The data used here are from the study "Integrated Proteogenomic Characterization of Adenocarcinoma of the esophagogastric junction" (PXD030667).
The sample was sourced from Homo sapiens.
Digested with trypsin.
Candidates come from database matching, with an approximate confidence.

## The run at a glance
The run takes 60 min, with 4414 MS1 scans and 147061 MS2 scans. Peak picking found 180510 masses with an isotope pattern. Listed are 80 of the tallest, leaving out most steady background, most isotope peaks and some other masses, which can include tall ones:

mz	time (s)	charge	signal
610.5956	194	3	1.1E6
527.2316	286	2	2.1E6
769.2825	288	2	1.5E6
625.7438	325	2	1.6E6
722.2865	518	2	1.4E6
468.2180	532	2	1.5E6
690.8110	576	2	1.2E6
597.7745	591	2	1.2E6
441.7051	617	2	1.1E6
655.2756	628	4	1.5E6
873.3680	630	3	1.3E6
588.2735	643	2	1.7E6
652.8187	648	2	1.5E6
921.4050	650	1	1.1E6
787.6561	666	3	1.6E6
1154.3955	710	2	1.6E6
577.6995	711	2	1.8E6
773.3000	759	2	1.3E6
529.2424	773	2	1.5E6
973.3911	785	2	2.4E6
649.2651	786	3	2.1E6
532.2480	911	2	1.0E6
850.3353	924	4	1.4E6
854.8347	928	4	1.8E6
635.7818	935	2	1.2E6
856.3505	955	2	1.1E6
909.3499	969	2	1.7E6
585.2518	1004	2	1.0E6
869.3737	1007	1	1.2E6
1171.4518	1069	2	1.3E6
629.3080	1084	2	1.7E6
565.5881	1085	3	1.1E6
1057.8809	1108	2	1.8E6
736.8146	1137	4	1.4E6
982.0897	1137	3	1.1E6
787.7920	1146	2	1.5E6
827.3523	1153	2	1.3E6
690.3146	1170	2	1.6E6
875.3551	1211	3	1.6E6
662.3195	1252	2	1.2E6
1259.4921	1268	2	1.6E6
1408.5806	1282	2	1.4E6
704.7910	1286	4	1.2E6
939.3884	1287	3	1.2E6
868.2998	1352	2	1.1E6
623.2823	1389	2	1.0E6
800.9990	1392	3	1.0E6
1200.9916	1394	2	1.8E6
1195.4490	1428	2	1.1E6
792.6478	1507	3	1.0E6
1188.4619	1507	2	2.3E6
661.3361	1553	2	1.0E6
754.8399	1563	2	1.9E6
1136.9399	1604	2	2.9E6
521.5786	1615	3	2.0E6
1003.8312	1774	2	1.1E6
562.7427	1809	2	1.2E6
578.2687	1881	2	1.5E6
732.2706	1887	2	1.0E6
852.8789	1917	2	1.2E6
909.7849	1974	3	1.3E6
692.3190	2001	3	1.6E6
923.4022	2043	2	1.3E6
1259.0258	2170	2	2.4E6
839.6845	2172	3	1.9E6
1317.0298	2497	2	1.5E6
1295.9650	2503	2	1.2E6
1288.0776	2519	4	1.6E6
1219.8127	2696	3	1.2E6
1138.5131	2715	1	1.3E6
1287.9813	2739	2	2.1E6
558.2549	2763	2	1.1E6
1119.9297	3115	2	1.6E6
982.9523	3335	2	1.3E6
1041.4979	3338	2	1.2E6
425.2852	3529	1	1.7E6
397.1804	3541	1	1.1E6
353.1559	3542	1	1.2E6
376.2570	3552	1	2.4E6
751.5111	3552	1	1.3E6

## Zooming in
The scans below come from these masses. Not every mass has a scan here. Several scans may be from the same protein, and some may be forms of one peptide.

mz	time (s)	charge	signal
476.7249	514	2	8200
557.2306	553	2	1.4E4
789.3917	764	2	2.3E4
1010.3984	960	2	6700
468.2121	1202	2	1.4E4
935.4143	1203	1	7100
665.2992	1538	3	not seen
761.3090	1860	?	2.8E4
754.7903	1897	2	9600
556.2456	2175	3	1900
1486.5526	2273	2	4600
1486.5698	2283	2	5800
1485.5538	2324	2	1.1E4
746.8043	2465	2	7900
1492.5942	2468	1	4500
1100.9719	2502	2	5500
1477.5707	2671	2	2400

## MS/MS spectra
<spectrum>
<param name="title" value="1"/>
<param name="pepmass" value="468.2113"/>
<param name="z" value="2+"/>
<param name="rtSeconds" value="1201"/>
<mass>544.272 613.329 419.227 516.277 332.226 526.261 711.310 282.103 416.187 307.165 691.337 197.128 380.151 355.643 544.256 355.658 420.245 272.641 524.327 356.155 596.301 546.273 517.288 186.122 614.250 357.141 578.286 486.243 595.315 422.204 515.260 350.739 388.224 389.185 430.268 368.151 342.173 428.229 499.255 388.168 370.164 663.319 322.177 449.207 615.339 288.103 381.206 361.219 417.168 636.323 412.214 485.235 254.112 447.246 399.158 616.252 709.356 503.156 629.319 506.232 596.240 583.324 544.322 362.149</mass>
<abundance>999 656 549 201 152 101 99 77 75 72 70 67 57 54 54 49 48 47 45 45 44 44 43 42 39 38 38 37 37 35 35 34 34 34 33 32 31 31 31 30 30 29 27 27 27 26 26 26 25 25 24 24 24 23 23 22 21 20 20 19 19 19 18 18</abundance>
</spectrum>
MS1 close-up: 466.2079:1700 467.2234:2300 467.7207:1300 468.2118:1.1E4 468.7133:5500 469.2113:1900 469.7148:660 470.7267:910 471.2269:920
Matched peaks: {"186.12": "int. GK", "197.13": "a2+", "307.17": "y6-H3PO4++", "322.18": "b3+", "332.23": "y3+", "356.16": "y6++", "419.23": "precursor-H3PO4++", "447.25": "y4+", "516.28": "y5-H3PO4+", "596.24": "y5-H2O+", "613.33": "y6-H3PO4+", "614.25": "y5+", "691.34": "b7-H3PO4+", "711.31": "y6+"}
Best candidate: (-17.03)-QLPS(+79.97)DGKK
Confidence: 98%
From: ATP-binding cassette sub-family C member 4 (ABCC4, O15439)

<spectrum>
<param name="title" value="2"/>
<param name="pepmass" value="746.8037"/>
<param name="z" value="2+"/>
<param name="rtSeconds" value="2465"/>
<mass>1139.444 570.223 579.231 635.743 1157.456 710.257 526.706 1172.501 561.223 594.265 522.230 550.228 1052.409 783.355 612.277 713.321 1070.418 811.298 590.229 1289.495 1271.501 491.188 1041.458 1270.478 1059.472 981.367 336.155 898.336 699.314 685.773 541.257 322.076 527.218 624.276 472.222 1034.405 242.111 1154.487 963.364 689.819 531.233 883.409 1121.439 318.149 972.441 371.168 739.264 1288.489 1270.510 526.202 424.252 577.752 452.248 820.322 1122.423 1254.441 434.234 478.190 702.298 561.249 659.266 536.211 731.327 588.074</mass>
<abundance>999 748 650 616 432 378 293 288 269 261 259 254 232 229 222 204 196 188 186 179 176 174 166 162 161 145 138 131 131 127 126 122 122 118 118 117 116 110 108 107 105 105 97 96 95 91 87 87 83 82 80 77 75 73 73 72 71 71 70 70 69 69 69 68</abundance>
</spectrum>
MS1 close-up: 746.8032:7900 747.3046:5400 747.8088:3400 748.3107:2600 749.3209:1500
Matched peaks: {"242.11": "b3-H3PO4+", "318.15": "y3-H2O+", "322.08": "b3-H2O+", "336.16": "y3+", "452.25": "b5-H3PO4+", "472.22": "int. PLC(+57.02)T", "522.23": "a5+", "550.23": "b5+", "612.28": "b6-H3PO4+", "710.26": "b6+", "713.32": "b7-H3PO4+", "783.36": "y8+", "811.30": "b7+", "898.34": "b8+", "972.44": "b10-H3PO4+", "981.37": "b9-H2O+", "1052.41": "b10-H2O+", "1059.47": "b11-H3PO4+", "1070.42": "b10+", "1139.44": "b11-H2O+", "1157.46": "b11+", "1270.48": "b12-H2O+", "1288.49": "b12+"}
Best candidate: ATS(+79.97)PLC(+57.02)TSTASMVS
Confidence: 90%
Other candidates: AT(+79.97)SPLC(+57.02)TSTASMVS, probability 5%
From: CAP-Gly domain-containing linker protein 1 (CLIP1, P30622)

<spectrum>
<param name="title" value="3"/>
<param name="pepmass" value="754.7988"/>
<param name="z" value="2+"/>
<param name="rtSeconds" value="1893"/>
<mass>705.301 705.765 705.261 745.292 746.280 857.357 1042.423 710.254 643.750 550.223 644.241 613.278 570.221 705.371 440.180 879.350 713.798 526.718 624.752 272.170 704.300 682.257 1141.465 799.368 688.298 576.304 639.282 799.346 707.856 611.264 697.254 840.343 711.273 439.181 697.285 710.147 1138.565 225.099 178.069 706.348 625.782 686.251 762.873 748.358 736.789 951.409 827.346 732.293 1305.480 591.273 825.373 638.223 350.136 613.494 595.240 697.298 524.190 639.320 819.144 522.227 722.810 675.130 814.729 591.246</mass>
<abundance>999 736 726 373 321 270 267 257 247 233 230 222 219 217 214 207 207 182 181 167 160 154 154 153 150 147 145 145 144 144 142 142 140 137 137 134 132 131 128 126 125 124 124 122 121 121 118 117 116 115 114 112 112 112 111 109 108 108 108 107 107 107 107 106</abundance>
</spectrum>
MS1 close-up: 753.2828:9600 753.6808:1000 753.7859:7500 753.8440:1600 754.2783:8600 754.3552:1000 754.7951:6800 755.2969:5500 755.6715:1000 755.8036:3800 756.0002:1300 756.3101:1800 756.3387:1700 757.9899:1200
Matched peaks: {"439.18": "y4+", "522.23": "a5+", "550.22": "b5+", "611.26": "y6+", "682.26": "a6+", "710.25": "b6+", "746.28": "precursor-NH3++", "799.35": "y8+"}
Best candidate: ATS(+79.97)PLC(+57.02)TSTASM(+15.99)VS
Confidence: 40%
From: CAP-Gly domain-containing linker protein 1 (CLIP1, P30622), if the peptide is right

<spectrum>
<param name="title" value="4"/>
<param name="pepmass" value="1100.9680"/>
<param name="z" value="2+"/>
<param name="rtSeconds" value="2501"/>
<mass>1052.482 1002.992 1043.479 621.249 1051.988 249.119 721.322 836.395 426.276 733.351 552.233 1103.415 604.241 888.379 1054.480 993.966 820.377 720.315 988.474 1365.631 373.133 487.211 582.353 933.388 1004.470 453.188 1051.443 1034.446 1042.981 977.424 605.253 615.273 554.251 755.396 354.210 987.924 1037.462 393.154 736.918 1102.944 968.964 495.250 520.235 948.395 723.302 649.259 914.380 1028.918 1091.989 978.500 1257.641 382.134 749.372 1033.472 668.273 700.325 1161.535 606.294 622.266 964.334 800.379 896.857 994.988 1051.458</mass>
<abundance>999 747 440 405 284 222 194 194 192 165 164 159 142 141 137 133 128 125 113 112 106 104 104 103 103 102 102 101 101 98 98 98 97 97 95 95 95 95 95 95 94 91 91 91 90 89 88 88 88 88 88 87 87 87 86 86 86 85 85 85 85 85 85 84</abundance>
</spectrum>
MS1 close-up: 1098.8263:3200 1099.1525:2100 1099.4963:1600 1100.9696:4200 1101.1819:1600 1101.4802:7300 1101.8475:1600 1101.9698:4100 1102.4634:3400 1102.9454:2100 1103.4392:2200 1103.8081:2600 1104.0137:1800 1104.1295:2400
Matched peaks: {"249.12": "b2+", "426.28": "y4-H3PO4+", "552.23": "b5+", "621.25": "b6-H2O+", "720.32": "b7-H2O+", "723.30": "y11-H2O++", "749.37": "y6-H3PO4+", "836.40": "y7-H3PO4+", "933.39": "y15++", "1051.99": "precursor-H3PO4++", "1365.63": "y11-H3PO4+"}
Best candidate: TFSESSVWSQQSS(+79.97)RPS(+79.97)LK
Confidence: 60%
Other candidates: TFSESSVWSQQS(+79.97)SRPS(+79.97)LK, probability 20%
From: ATP-binding cassette sub-family C member 4 (ABCC4, O15439), if the peptide is right

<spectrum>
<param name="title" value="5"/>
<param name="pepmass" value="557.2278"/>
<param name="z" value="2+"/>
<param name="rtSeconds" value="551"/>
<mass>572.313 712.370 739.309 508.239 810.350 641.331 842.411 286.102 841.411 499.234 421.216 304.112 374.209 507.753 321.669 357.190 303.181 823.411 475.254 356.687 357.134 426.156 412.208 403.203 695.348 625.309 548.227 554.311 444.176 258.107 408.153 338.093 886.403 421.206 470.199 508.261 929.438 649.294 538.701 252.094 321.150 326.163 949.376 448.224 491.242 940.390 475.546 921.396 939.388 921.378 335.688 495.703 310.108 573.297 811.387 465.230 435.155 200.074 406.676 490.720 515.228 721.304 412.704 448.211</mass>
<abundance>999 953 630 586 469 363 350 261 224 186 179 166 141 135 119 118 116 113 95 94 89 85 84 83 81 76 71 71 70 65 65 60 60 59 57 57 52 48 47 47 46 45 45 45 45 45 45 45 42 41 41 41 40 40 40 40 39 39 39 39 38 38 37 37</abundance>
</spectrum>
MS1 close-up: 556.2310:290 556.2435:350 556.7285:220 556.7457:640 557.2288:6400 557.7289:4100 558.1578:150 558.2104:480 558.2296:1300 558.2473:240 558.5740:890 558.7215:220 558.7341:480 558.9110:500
Matched peaks: {"286.10": "b3-H2O+", "303.18": "y2+", "304.11": "b3+", "356.69": "y7-H3PO4++", "357.13": "b4-H2O+", "357.19": "y3-NH3+", "374.21": "y3+", "421.22": "y8-H3PO4++", "444.18": "b5-H3PO4+", "470.20": "y8++", "475.25": "y4+", "508.24": "precursor-H3PO4++", "548.23": "precursor-H2O++", "554.31": "y5-H2O+", "572.31": "y5+", "641.33": "y6-H3PO4+", "712.37": "y7-H3PO4+", "721.30": "y6-H2O+", "739.31": "y6+", "810.35": "y7+", "841.41": "y8-H3PO4+", "921.38": "y8-H2O+", "939.39": "y8+", "940.39": "y8+ isotope"}
Best candidate: SSEAS(+79.97)PTAQR
Confidence: 99%
From: BRCA1-associated protein (BRAP, Q7Z569)

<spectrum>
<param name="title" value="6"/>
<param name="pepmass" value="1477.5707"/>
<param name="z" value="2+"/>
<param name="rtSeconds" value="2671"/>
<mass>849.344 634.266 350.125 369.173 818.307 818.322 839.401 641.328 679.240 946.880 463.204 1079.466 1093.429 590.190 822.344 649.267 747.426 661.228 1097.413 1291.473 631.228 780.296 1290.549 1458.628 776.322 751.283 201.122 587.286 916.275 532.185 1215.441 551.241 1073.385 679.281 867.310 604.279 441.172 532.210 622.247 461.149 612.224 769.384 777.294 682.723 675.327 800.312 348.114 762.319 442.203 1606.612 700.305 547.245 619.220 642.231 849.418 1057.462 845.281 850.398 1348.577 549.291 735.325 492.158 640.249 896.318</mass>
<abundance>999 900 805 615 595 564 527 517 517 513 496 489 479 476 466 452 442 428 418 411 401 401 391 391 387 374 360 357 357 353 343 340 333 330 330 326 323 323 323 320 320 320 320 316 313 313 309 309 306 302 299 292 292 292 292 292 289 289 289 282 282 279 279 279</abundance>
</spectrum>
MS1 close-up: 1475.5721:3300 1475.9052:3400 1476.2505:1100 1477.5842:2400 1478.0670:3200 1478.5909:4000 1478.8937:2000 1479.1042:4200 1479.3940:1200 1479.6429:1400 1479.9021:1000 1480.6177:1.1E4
Matched peaks: {"201.12": "a2+", "634.27": "y5+", "818.32": "y7-H3PO4+", "849.34": "b8+", "916.28": "y7+"}
Best candidate: VEMMSEAALNGNGDDLNNYDS(+79.97)DDQEK
Confidence: 60%
From: CAP-Gly domain-containing linker protein 1 (CLIP1, P30622), if the peptide is right

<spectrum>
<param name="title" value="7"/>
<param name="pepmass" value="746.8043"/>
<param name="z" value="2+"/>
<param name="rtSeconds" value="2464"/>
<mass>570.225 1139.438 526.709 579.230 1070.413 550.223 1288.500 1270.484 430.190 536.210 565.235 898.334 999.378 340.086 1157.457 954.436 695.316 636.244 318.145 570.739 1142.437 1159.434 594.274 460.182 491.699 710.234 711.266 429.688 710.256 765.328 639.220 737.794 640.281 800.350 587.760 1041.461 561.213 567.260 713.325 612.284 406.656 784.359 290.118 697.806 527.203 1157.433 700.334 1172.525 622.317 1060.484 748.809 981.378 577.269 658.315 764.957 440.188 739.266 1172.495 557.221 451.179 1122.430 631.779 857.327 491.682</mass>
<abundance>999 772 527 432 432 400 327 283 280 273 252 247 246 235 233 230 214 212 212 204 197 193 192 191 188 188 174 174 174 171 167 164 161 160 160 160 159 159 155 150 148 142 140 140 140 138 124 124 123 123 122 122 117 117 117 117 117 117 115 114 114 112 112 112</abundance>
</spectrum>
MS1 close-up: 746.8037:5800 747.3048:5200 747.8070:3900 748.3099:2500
Same precursor as scan 2 and at about the same time. The peaks in common include that scan's b5+, b6+, b8+, b10+, b11+ and b12+.
Matched peaks: {"290.12": "int. ASM", "318.15": "y3-H2O+", "340.09": "b3+", "550.22": "b5+", "577.27": "y6-H2O+", "612.28": "b6-H3PO4+", "697.81": "precursor-H3PO4++", "710.26": "b6+", "713.33": "b7-H3PO4+", "737.79": "precursor-H2O++", "765.33": "y8-H2O+", "800.35": "b8-H3PO4+", "898.33": "b8+", "981.38": "b9-H2O+", "999.38": "b9+", "1070.41": "b10+", "1139.44": "b11-H2O+", "1157.46": "b11+", "1270.48": "b12-H2O+", "1288.50": "b12+"}
Best candidate: ATS(+79.97)PLC(+57.02)TSTASMVS
Confidence: 90%
Other candidates: AT(+79.97)SPLC(+57.02)TSTASMVS, probability 10%
From: CAP-Gly domain-containing linker protein 1 (CLIP1, P30622)

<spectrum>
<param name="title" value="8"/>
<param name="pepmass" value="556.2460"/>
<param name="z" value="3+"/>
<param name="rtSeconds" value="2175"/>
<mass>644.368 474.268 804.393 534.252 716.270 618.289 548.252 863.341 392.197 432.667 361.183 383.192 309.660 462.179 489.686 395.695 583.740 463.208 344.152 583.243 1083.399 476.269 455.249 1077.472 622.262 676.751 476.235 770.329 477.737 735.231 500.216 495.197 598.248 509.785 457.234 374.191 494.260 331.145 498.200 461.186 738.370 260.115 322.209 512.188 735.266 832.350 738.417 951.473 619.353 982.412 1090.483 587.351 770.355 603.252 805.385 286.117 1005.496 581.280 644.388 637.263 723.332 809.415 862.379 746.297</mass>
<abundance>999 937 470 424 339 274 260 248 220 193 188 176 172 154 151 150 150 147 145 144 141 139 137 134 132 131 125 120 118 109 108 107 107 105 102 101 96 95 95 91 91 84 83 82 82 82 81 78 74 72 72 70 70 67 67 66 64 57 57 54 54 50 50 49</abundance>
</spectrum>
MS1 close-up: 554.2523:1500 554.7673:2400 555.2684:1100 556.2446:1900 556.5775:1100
Matched peaks: {"344.15": "y3-NH3+", "361.18": "y3+", "383.19": "b7-H3PO4++", "392.20": "b4-H3PO4+", "457.23": "y4-NH3+", "463.21": "b8-H3PO4++", "474.27": "y4+", "476.24": "y8++", "512.19": "b8++", "548.25": "b10-H3PO4++", "587.35": "y5+", "618.29": "b6-H3PO4+", "644.37": "y6+", "716.27": "b6+", "804.39": "y7+", "863.34": "b7+", "951.47": "y8+", "982.41": "b9-H3PO4+"}
Best candidate: KHGS(+79.97)PEFC(+57.02)GILGER
Confidence: 99%
From: SH2 domain-containing adapter protein B (SHB, Q15464)

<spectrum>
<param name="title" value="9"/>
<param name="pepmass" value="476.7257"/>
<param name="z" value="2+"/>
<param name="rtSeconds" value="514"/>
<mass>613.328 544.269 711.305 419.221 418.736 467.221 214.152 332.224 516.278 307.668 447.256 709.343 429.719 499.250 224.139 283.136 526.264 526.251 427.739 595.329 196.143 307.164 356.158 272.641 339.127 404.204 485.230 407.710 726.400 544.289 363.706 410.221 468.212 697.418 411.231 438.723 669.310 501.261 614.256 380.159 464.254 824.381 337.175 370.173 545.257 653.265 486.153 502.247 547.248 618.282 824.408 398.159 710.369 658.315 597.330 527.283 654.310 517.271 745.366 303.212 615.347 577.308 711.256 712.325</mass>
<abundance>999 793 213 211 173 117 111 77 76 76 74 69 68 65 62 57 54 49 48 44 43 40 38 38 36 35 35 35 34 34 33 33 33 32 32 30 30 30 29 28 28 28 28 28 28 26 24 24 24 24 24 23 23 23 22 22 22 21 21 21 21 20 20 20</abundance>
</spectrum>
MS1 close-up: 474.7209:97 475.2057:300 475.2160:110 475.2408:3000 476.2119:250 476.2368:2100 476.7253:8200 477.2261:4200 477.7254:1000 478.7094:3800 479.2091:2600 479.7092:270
Compared with scan 1, the neutral mass is about 17.03 Da heavier. Shared peaks include scan 1's y3+, y4+, y5+, y6+ and y6++.
Matched peaks: {"214.15": "a2+", "224.14": "b2-H2O+", "307.16": "y6-H3PO4++", "332.22": "y3+", "356.16": "y6++", "363.71": "y7-H3PO4++", "427.74": "precursor-H3PO4++", "447.26": "y4+", "468.21": "precursor-NH3++", "516.28": "y5-H3PO4+", "613.33": "y6-H3PO4+", "614.26": "y5+", "711.31": "y6+", "726.40": "y7-H3PO4+", "824.38": "y7+"}
Best candidate: QLPS(+79.97)DGKK
Confidence: 99%
From: ATP-binding cassette sub-family C member 4 (ABCC4, O15439)

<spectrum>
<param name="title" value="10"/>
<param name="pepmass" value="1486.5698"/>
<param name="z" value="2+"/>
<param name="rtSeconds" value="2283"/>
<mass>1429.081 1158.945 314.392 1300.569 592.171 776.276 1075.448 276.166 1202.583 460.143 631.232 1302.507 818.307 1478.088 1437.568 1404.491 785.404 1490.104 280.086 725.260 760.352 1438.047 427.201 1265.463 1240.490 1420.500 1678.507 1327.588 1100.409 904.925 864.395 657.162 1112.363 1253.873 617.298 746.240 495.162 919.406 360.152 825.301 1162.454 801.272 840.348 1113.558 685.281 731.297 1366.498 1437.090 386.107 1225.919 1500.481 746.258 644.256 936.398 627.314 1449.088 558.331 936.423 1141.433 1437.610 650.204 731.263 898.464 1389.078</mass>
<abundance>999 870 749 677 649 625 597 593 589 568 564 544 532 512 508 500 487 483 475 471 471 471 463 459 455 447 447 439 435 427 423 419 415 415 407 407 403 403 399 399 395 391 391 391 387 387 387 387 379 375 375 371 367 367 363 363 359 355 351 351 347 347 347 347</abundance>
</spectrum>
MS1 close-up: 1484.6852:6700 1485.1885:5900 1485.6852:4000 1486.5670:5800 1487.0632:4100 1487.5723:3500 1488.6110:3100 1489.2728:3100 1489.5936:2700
Matched peaks: {"360.15": "b3+", "801.27": "y6+", "818.31": "y7-H3PO4+", "1075.45": "b10-NH3+", "1420.50": "y11+", "1437.57": "y12-H3PO4+"}
Best candidate: VEMM(+15.99)SEAALNGNGDDLNNYDS(+79.97)DDQEK with an M+2 precursor
Confidence: 25%
Other candidates: VEMM(+15.99)SEAALN(+0.98)GNGDDLNNYDS(+79.97)DDQEK with an M+1 precursor, probability 10%; VEM(+15.99)MSEAALNGNGDDLNNYDS(+79.97)DDQEK with an M+2 precursor, probability 10%; VEMM(+15.99)SEAALNGN(+0.98)GDDLNNYDS(+79.97)DDQEK with an M+1 precursor, probability 10%
From: CAP-Gly domain-containing linker protein 1 (CLIP1, P30622), if the peptide is right

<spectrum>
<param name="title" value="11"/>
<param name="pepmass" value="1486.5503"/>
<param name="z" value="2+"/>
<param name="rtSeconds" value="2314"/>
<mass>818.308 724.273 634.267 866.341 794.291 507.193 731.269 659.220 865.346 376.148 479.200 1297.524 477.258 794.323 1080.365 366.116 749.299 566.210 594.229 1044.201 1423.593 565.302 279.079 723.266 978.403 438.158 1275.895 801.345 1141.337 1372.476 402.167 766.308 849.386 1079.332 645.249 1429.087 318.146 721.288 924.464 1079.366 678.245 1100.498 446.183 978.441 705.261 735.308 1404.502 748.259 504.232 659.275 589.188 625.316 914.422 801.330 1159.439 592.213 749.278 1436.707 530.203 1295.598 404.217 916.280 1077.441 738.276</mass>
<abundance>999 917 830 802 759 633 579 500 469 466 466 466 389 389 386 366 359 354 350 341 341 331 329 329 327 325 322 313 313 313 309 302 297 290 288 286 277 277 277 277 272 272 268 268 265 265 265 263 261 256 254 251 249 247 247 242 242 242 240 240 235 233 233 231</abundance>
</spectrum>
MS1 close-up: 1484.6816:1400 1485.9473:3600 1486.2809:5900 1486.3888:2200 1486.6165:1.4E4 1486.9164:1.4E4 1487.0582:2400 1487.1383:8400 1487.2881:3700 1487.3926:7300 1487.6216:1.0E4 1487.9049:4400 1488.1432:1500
Matched peaks: {"366.12": "int. M(+15.99)MS", "376.15": "b3+", "404.22": "y3+", "479.20": "a4+", "507.19": "b4+", "594.23": "b5+", "634.27": "y5+", "659.28": "b6-CH4SO+", "705.26": "b6-H2O+", "723.27": "b6+", "724.27": "b6+ isotope", "766.31": "a7+", "794.29": "b7+", "801.35": "b8-CH4SO+", "818.31": "y7-H3PO4+", "865.35": "b8+", "914.42": "b9-CH4SO+", "916.28": "y7+", "978.44": "b9+", "1079.37": "y8+", "1080.37": "y8+ isotope"}
Best candidate: VEM(+15.99)MSEAALNGNGDDLNNYDS(+79.97)DDQEK with an M+2 precursor
Confidence: 65%
Other candidates: VEM(+15.99)MSEAALN(+0.98)GNGDDLNNY(+79.97)DSDDQEK with an M+1 precursor, probability 10%; VEM(+15.99)MSEAALNGN(+0.98)GDDLNNY(+79.97)DSDDQEK with an M+1 precursor, probability 10%
From: CAP-Gly domain-containing linker protein 1 (CLIP1, P30622), if the peptide is right

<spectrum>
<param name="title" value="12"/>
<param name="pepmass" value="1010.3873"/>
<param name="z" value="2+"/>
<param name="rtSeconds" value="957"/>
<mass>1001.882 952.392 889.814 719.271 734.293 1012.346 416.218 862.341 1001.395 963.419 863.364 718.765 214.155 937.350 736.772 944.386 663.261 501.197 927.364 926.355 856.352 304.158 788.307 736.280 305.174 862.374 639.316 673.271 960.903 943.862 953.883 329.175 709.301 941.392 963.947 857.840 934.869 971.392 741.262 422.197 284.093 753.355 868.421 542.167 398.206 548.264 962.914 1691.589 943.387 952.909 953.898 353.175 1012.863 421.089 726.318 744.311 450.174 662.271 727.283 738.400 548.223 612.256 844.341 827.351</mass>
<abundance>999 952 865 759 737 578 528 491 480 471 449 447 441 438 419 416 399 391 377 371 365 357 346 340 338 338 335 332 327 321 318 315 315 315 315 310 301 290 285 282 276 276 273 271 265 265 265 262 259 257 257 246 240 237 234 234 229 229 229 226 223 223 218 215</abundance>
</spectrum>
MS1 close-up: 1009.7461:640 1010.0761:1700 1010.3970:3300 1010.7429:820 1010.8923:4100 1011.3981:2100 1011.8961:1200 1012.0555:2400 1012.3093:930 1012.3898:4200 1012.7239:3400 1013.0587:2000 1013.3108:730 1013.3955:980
Matched peaks: {"214.16": "a2+", "304.16": "y2+", "329.18": "b3+", "398.21": "b4-H2O+", "416.22": "b4+", "548.22": "y4+", "663.26": "y5+", "734.29": "y6+", "744.31": "b8-NH3+", "844.34": "y7-H2O+", "862.34": "y7+", "889.81": "y16++", "937.35": "y17-H2O++", "963.42": "y8+", "1001.40": "precursor-H2O++", "1001.88": "precursor-NH3++", "1691.59": "y15+"}
Best candidate: QLSSSSGNT(+79.97)DTQADEDER
Confidence: 45%
Other candidates: QLSSSSGNTDT(+79.97)QADEDER, probability 30%; QLSSSS(+79.97)GNTDTQADEDER, probability 10%; QLSSS(+79.97)SGNTDTQADEDER, probability 5%
From: CAP-Gly domain-containing linker protein 1 (CLIP1, P30622)

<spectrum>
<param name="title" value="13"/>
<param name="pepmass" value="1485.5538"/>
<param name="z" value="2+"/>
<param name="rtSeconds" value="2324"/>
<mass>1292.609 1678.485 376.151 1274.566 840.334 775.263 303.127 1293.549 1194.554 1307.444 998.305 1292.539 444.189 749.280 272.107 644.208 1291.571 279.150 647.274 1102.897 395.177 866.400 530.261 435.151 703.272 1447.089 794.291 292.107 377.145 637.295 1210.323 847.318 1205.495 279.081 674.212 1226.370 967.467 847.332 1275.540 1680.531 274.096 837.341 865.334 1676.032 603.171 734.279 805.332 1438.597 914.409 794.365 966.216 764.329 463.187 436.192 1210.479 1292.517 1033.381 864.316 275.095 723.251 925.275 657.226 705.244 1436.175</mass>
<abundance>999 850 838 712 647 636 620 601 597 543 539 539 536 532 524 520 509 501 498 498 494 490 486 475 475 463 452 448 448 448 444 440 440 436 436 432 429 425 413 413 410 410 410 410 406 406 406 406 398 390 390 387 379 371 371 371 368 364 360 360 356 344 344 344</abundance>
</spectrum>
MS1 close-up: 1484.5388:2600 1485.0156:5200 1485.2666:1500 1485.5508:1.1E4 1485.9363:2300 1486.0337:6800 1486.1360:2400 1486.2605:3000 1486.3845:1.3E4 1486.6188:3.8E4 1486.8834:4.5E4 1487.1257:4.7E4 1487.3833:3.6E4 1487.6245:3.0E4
Matched peaks: {"376.15": "b3+", "794.29": "b7+", "805.33": "y14-H3PO4++", "847.33": "b8-H2O+", "865.33": "b8+", "1307.44": "y10+"}
Best candidate: VEM(+15.99)MSEAALNGNGDDLNNYDS(+79.97)DDQEK
Confidence: 45%
Other candidates: VEMM(+15.99)SEAALNGNGDDLNNYDS(+79.97)DDQEK, probability 10%; VEM(+15.99)MSEAALNGNGDDLNNY(+79.97)DSDDQEK, probability 5%
From: CAP-Gly domain-containing linker protein 1 (CLIP1, P30622), if the peptide is right

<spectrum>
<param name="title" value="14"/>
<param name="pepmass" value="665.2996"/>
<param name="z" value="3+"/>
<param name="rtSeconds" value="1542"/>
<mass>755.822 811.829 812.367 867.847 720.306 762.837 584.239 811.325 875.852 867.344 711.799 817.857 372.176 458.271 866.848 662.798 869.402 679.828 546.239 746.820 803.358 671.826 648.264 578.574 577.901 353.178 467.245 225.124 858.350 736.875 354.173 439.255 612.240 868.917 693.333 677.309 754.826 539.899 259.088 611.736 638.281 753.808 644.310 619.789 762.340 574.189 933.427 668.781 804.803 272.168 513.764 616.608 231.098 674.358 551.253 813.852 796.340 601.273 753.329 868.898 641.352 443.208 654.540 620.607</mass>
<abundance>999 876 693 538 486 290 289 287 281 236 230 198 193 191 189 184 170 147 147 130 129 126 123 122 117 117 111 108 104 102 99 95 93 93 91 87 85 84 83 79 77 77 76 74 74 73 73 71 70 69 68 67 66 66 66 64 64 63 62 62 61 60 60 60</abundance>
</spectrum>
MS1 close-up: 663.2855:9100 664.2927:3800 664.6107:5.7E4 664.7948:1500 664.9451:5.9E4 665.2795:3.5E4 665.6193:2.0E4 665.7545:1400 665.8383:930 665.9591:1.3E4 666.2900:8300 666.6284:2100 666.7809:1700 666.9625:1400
Matched peaks: -
Best candidate: no peptide assigned

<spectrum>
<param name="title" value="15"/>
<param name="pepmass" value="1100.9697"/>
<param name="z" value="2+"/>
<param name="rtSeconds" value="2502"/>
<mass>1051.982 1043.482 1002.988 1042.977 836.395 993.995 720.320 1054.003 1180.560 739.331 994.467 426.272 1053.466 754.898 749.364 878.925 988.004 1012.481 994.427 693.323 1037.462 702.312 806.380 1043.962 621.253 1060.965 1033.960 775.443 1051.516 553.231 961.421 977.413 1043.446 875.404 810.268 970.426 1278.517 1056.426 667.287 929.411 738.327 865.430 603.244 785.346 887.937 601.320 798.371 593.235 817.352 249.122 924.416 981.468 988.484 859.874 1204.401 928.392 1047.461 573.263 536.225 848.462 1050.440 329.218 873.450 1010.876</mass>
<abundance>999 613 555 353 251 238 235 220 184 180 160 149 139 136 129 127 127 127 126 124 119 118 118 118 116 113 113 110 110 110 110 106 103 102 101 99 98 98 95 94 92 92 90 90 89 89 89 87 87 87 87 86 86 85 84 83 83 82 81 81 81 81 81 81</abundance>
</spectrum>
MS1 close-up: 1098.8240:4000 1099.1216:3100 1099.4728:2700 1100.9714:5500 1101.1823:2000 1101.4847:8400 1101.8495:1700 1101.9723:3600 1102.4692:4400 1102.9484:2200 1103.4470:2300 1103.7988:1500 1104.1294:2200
Matched peaks: {"249.12": "b2+", "329.22": "y3-H3PO4+", "426.27": "y4-H3PO4+", "621.25": "b6-H2O+", "720.32": "b7-H2O+", "738.33": "b7+", "749.36": "y6-H3PO4+", "836.40": "y7-H3PO4+", "859.87": "y14-H2O++", "924.42": "b8+", "1050.44": "y17++", "1051.98": "precursor-H3PO4++"}
Best candidate: TFSESSVWSQQSS(+79.97)RPS(+79.97)LK
Confidence: 45%
Other candidates: TFSESSVWSQQS(+79.97)SRPS(+79.97)LK, probability 30%; TFSESSVWSQQS(+79.97)S(+79.97)RPSLK, probability 5%
From: ATP-binding cassette sub-family C member 4 (ABCC4, O15439)

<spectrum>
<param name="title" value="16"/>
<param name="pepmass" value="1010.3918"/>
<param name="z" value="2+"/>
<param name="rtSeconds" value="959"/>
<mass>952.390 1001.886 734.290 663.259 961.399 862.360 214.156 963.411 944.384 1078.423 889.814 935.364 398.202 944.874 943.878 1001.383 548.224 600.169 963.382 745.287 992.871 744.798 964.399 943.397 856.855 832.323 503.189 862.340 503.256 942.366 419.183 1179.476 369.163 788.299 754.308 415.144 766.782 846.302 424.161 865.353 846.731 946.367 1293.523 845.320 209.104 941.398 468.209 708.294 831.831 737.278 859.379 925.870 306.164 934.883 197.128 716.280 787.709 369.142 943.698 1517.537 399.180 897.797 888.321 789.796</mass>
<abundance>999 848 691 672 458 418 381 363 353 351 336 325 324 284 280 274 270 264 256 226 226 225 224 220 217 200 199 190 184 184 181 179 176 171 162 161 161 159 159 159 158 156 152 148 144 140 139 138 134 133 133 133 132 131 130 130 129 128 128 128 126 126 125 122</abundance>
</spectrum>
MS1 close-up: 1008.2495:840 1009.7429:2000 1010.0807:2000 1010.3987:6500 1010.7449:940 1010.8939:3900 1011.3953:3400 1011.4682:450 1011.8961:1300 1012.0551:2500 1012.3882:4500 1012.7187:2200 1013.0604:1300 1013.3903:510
Matched peaks: {"214.16": "a2+", "398.20": "b4-H2O+", "399.18": "b4-NH3+", "419.18": "y3+", "548.22": "y4+", "663.26": "y5+", "716.28": "y6-H2O+", "734.29": "y6+", "845.32": "y7-NH3+", "846.30": "y15++", "862.36": "y7+", "889.81": "y16++", "942.37": "b9+", "946.37": "y17++", "961.40": "precursor-H3PO4++", "963.41": "y8+", "1001.38": "precursor-H2O++", "1001.89": "precursor-NH3++", "1078.42": "y9+", "1179.48": "y10+", "1293.52": "y11+", "1517.54": "y13+"}
Best candidate: QLSSSS(+79.97)GNTDTQADEDER
Confidence: 75%
Other candidates: QLSSS(+79.97)SGNTDTQADEDER, probability 15%; QLSS(+79.97)SSGNTDTQADEDER, probability 5%
From: CAP-Gly domain-containing linker protein 1 (CLIP1, P30622)

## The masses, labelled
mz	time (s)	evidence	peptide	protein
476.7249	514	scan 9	QLPS(+79.97)DGKK	ABCC4
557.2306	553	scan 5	SSEAS(+79.97)PTAQR	BRAP
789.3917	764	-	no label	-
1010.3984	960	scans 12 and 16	QLSSSS(+79.97)GNTDTQADEDER (site uncertain)	CLIP1
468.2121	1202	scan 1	(-17.03)-QLPS(+79.97)DGKK	ABCC4
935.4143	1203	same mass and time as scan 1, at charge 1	(-17.03)-QLPS(+79.97)DGKK	ABCC4
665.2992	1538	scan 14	no label	-
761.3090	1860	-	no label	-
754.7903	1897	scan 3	ATS(+79.97)PLC(+57.02)TSTASM(+15.99)VS (only a guess)	CLIP1, if the peptide is right
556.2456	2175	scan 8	KHGS(+79.97)PEFC(+57.02)GILGER	SHB
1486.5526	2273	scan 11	VEM(+15.99)MSEAALNGNGDDLNNYDS(+79.97)DDQEK with an M+2 precursor (uncertain)	CLIP1, if the peptide is right
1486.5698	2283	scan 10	VEMM(+15.99)SEAALNGNGDDLNNYDS(+79.97)DDQEK with an M+2 precursor (only a guess)	CLIP1, if the peptide is right
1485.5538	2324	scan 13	VEM(+15.99)MSEAALNGNGDDLNNYDS(+79.97)DDQEK (only a guess)	CLIP1, if the peptide is right
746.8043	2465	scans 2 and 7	ATS(+79.97)PLC(+57.02)TSTASMVS (site uncertain)	CLIP1
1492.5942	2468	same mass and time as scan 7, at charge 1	ATS(+79.97)PLC(+57.02)TSTASMVS (site uncertain)	CLIP1
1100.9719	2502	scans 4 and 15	TFSESSVWSQQSS(+79.97)RPS(+79.97)LK (uncertain)	ABCC4, if the peptide is right
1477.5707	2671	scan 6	VEMMSEAALNGNGDDLNNYDS(+79.97)DDQEK (uncertain)	CLIP1, if the peptide is right

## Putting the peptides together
- Scans 1, 9 and 15: 2 peptides of ATP-binding cassette sub-family C member 4 (ABCC4, O15439). These scans cover residues 401-408 and 653-670 of its 1325 residues. Scan 4 may belong here too.
- Scans 2, 7, 12 and 16: 2 peptides of CAP-Gly domain-containing linker protein 1 (CLIP1, P30622). These scans cover residues 145-158 and 1300-1317 of its 1438 residues. Scans 3, 6, 10, 11 and 13 may belong here too.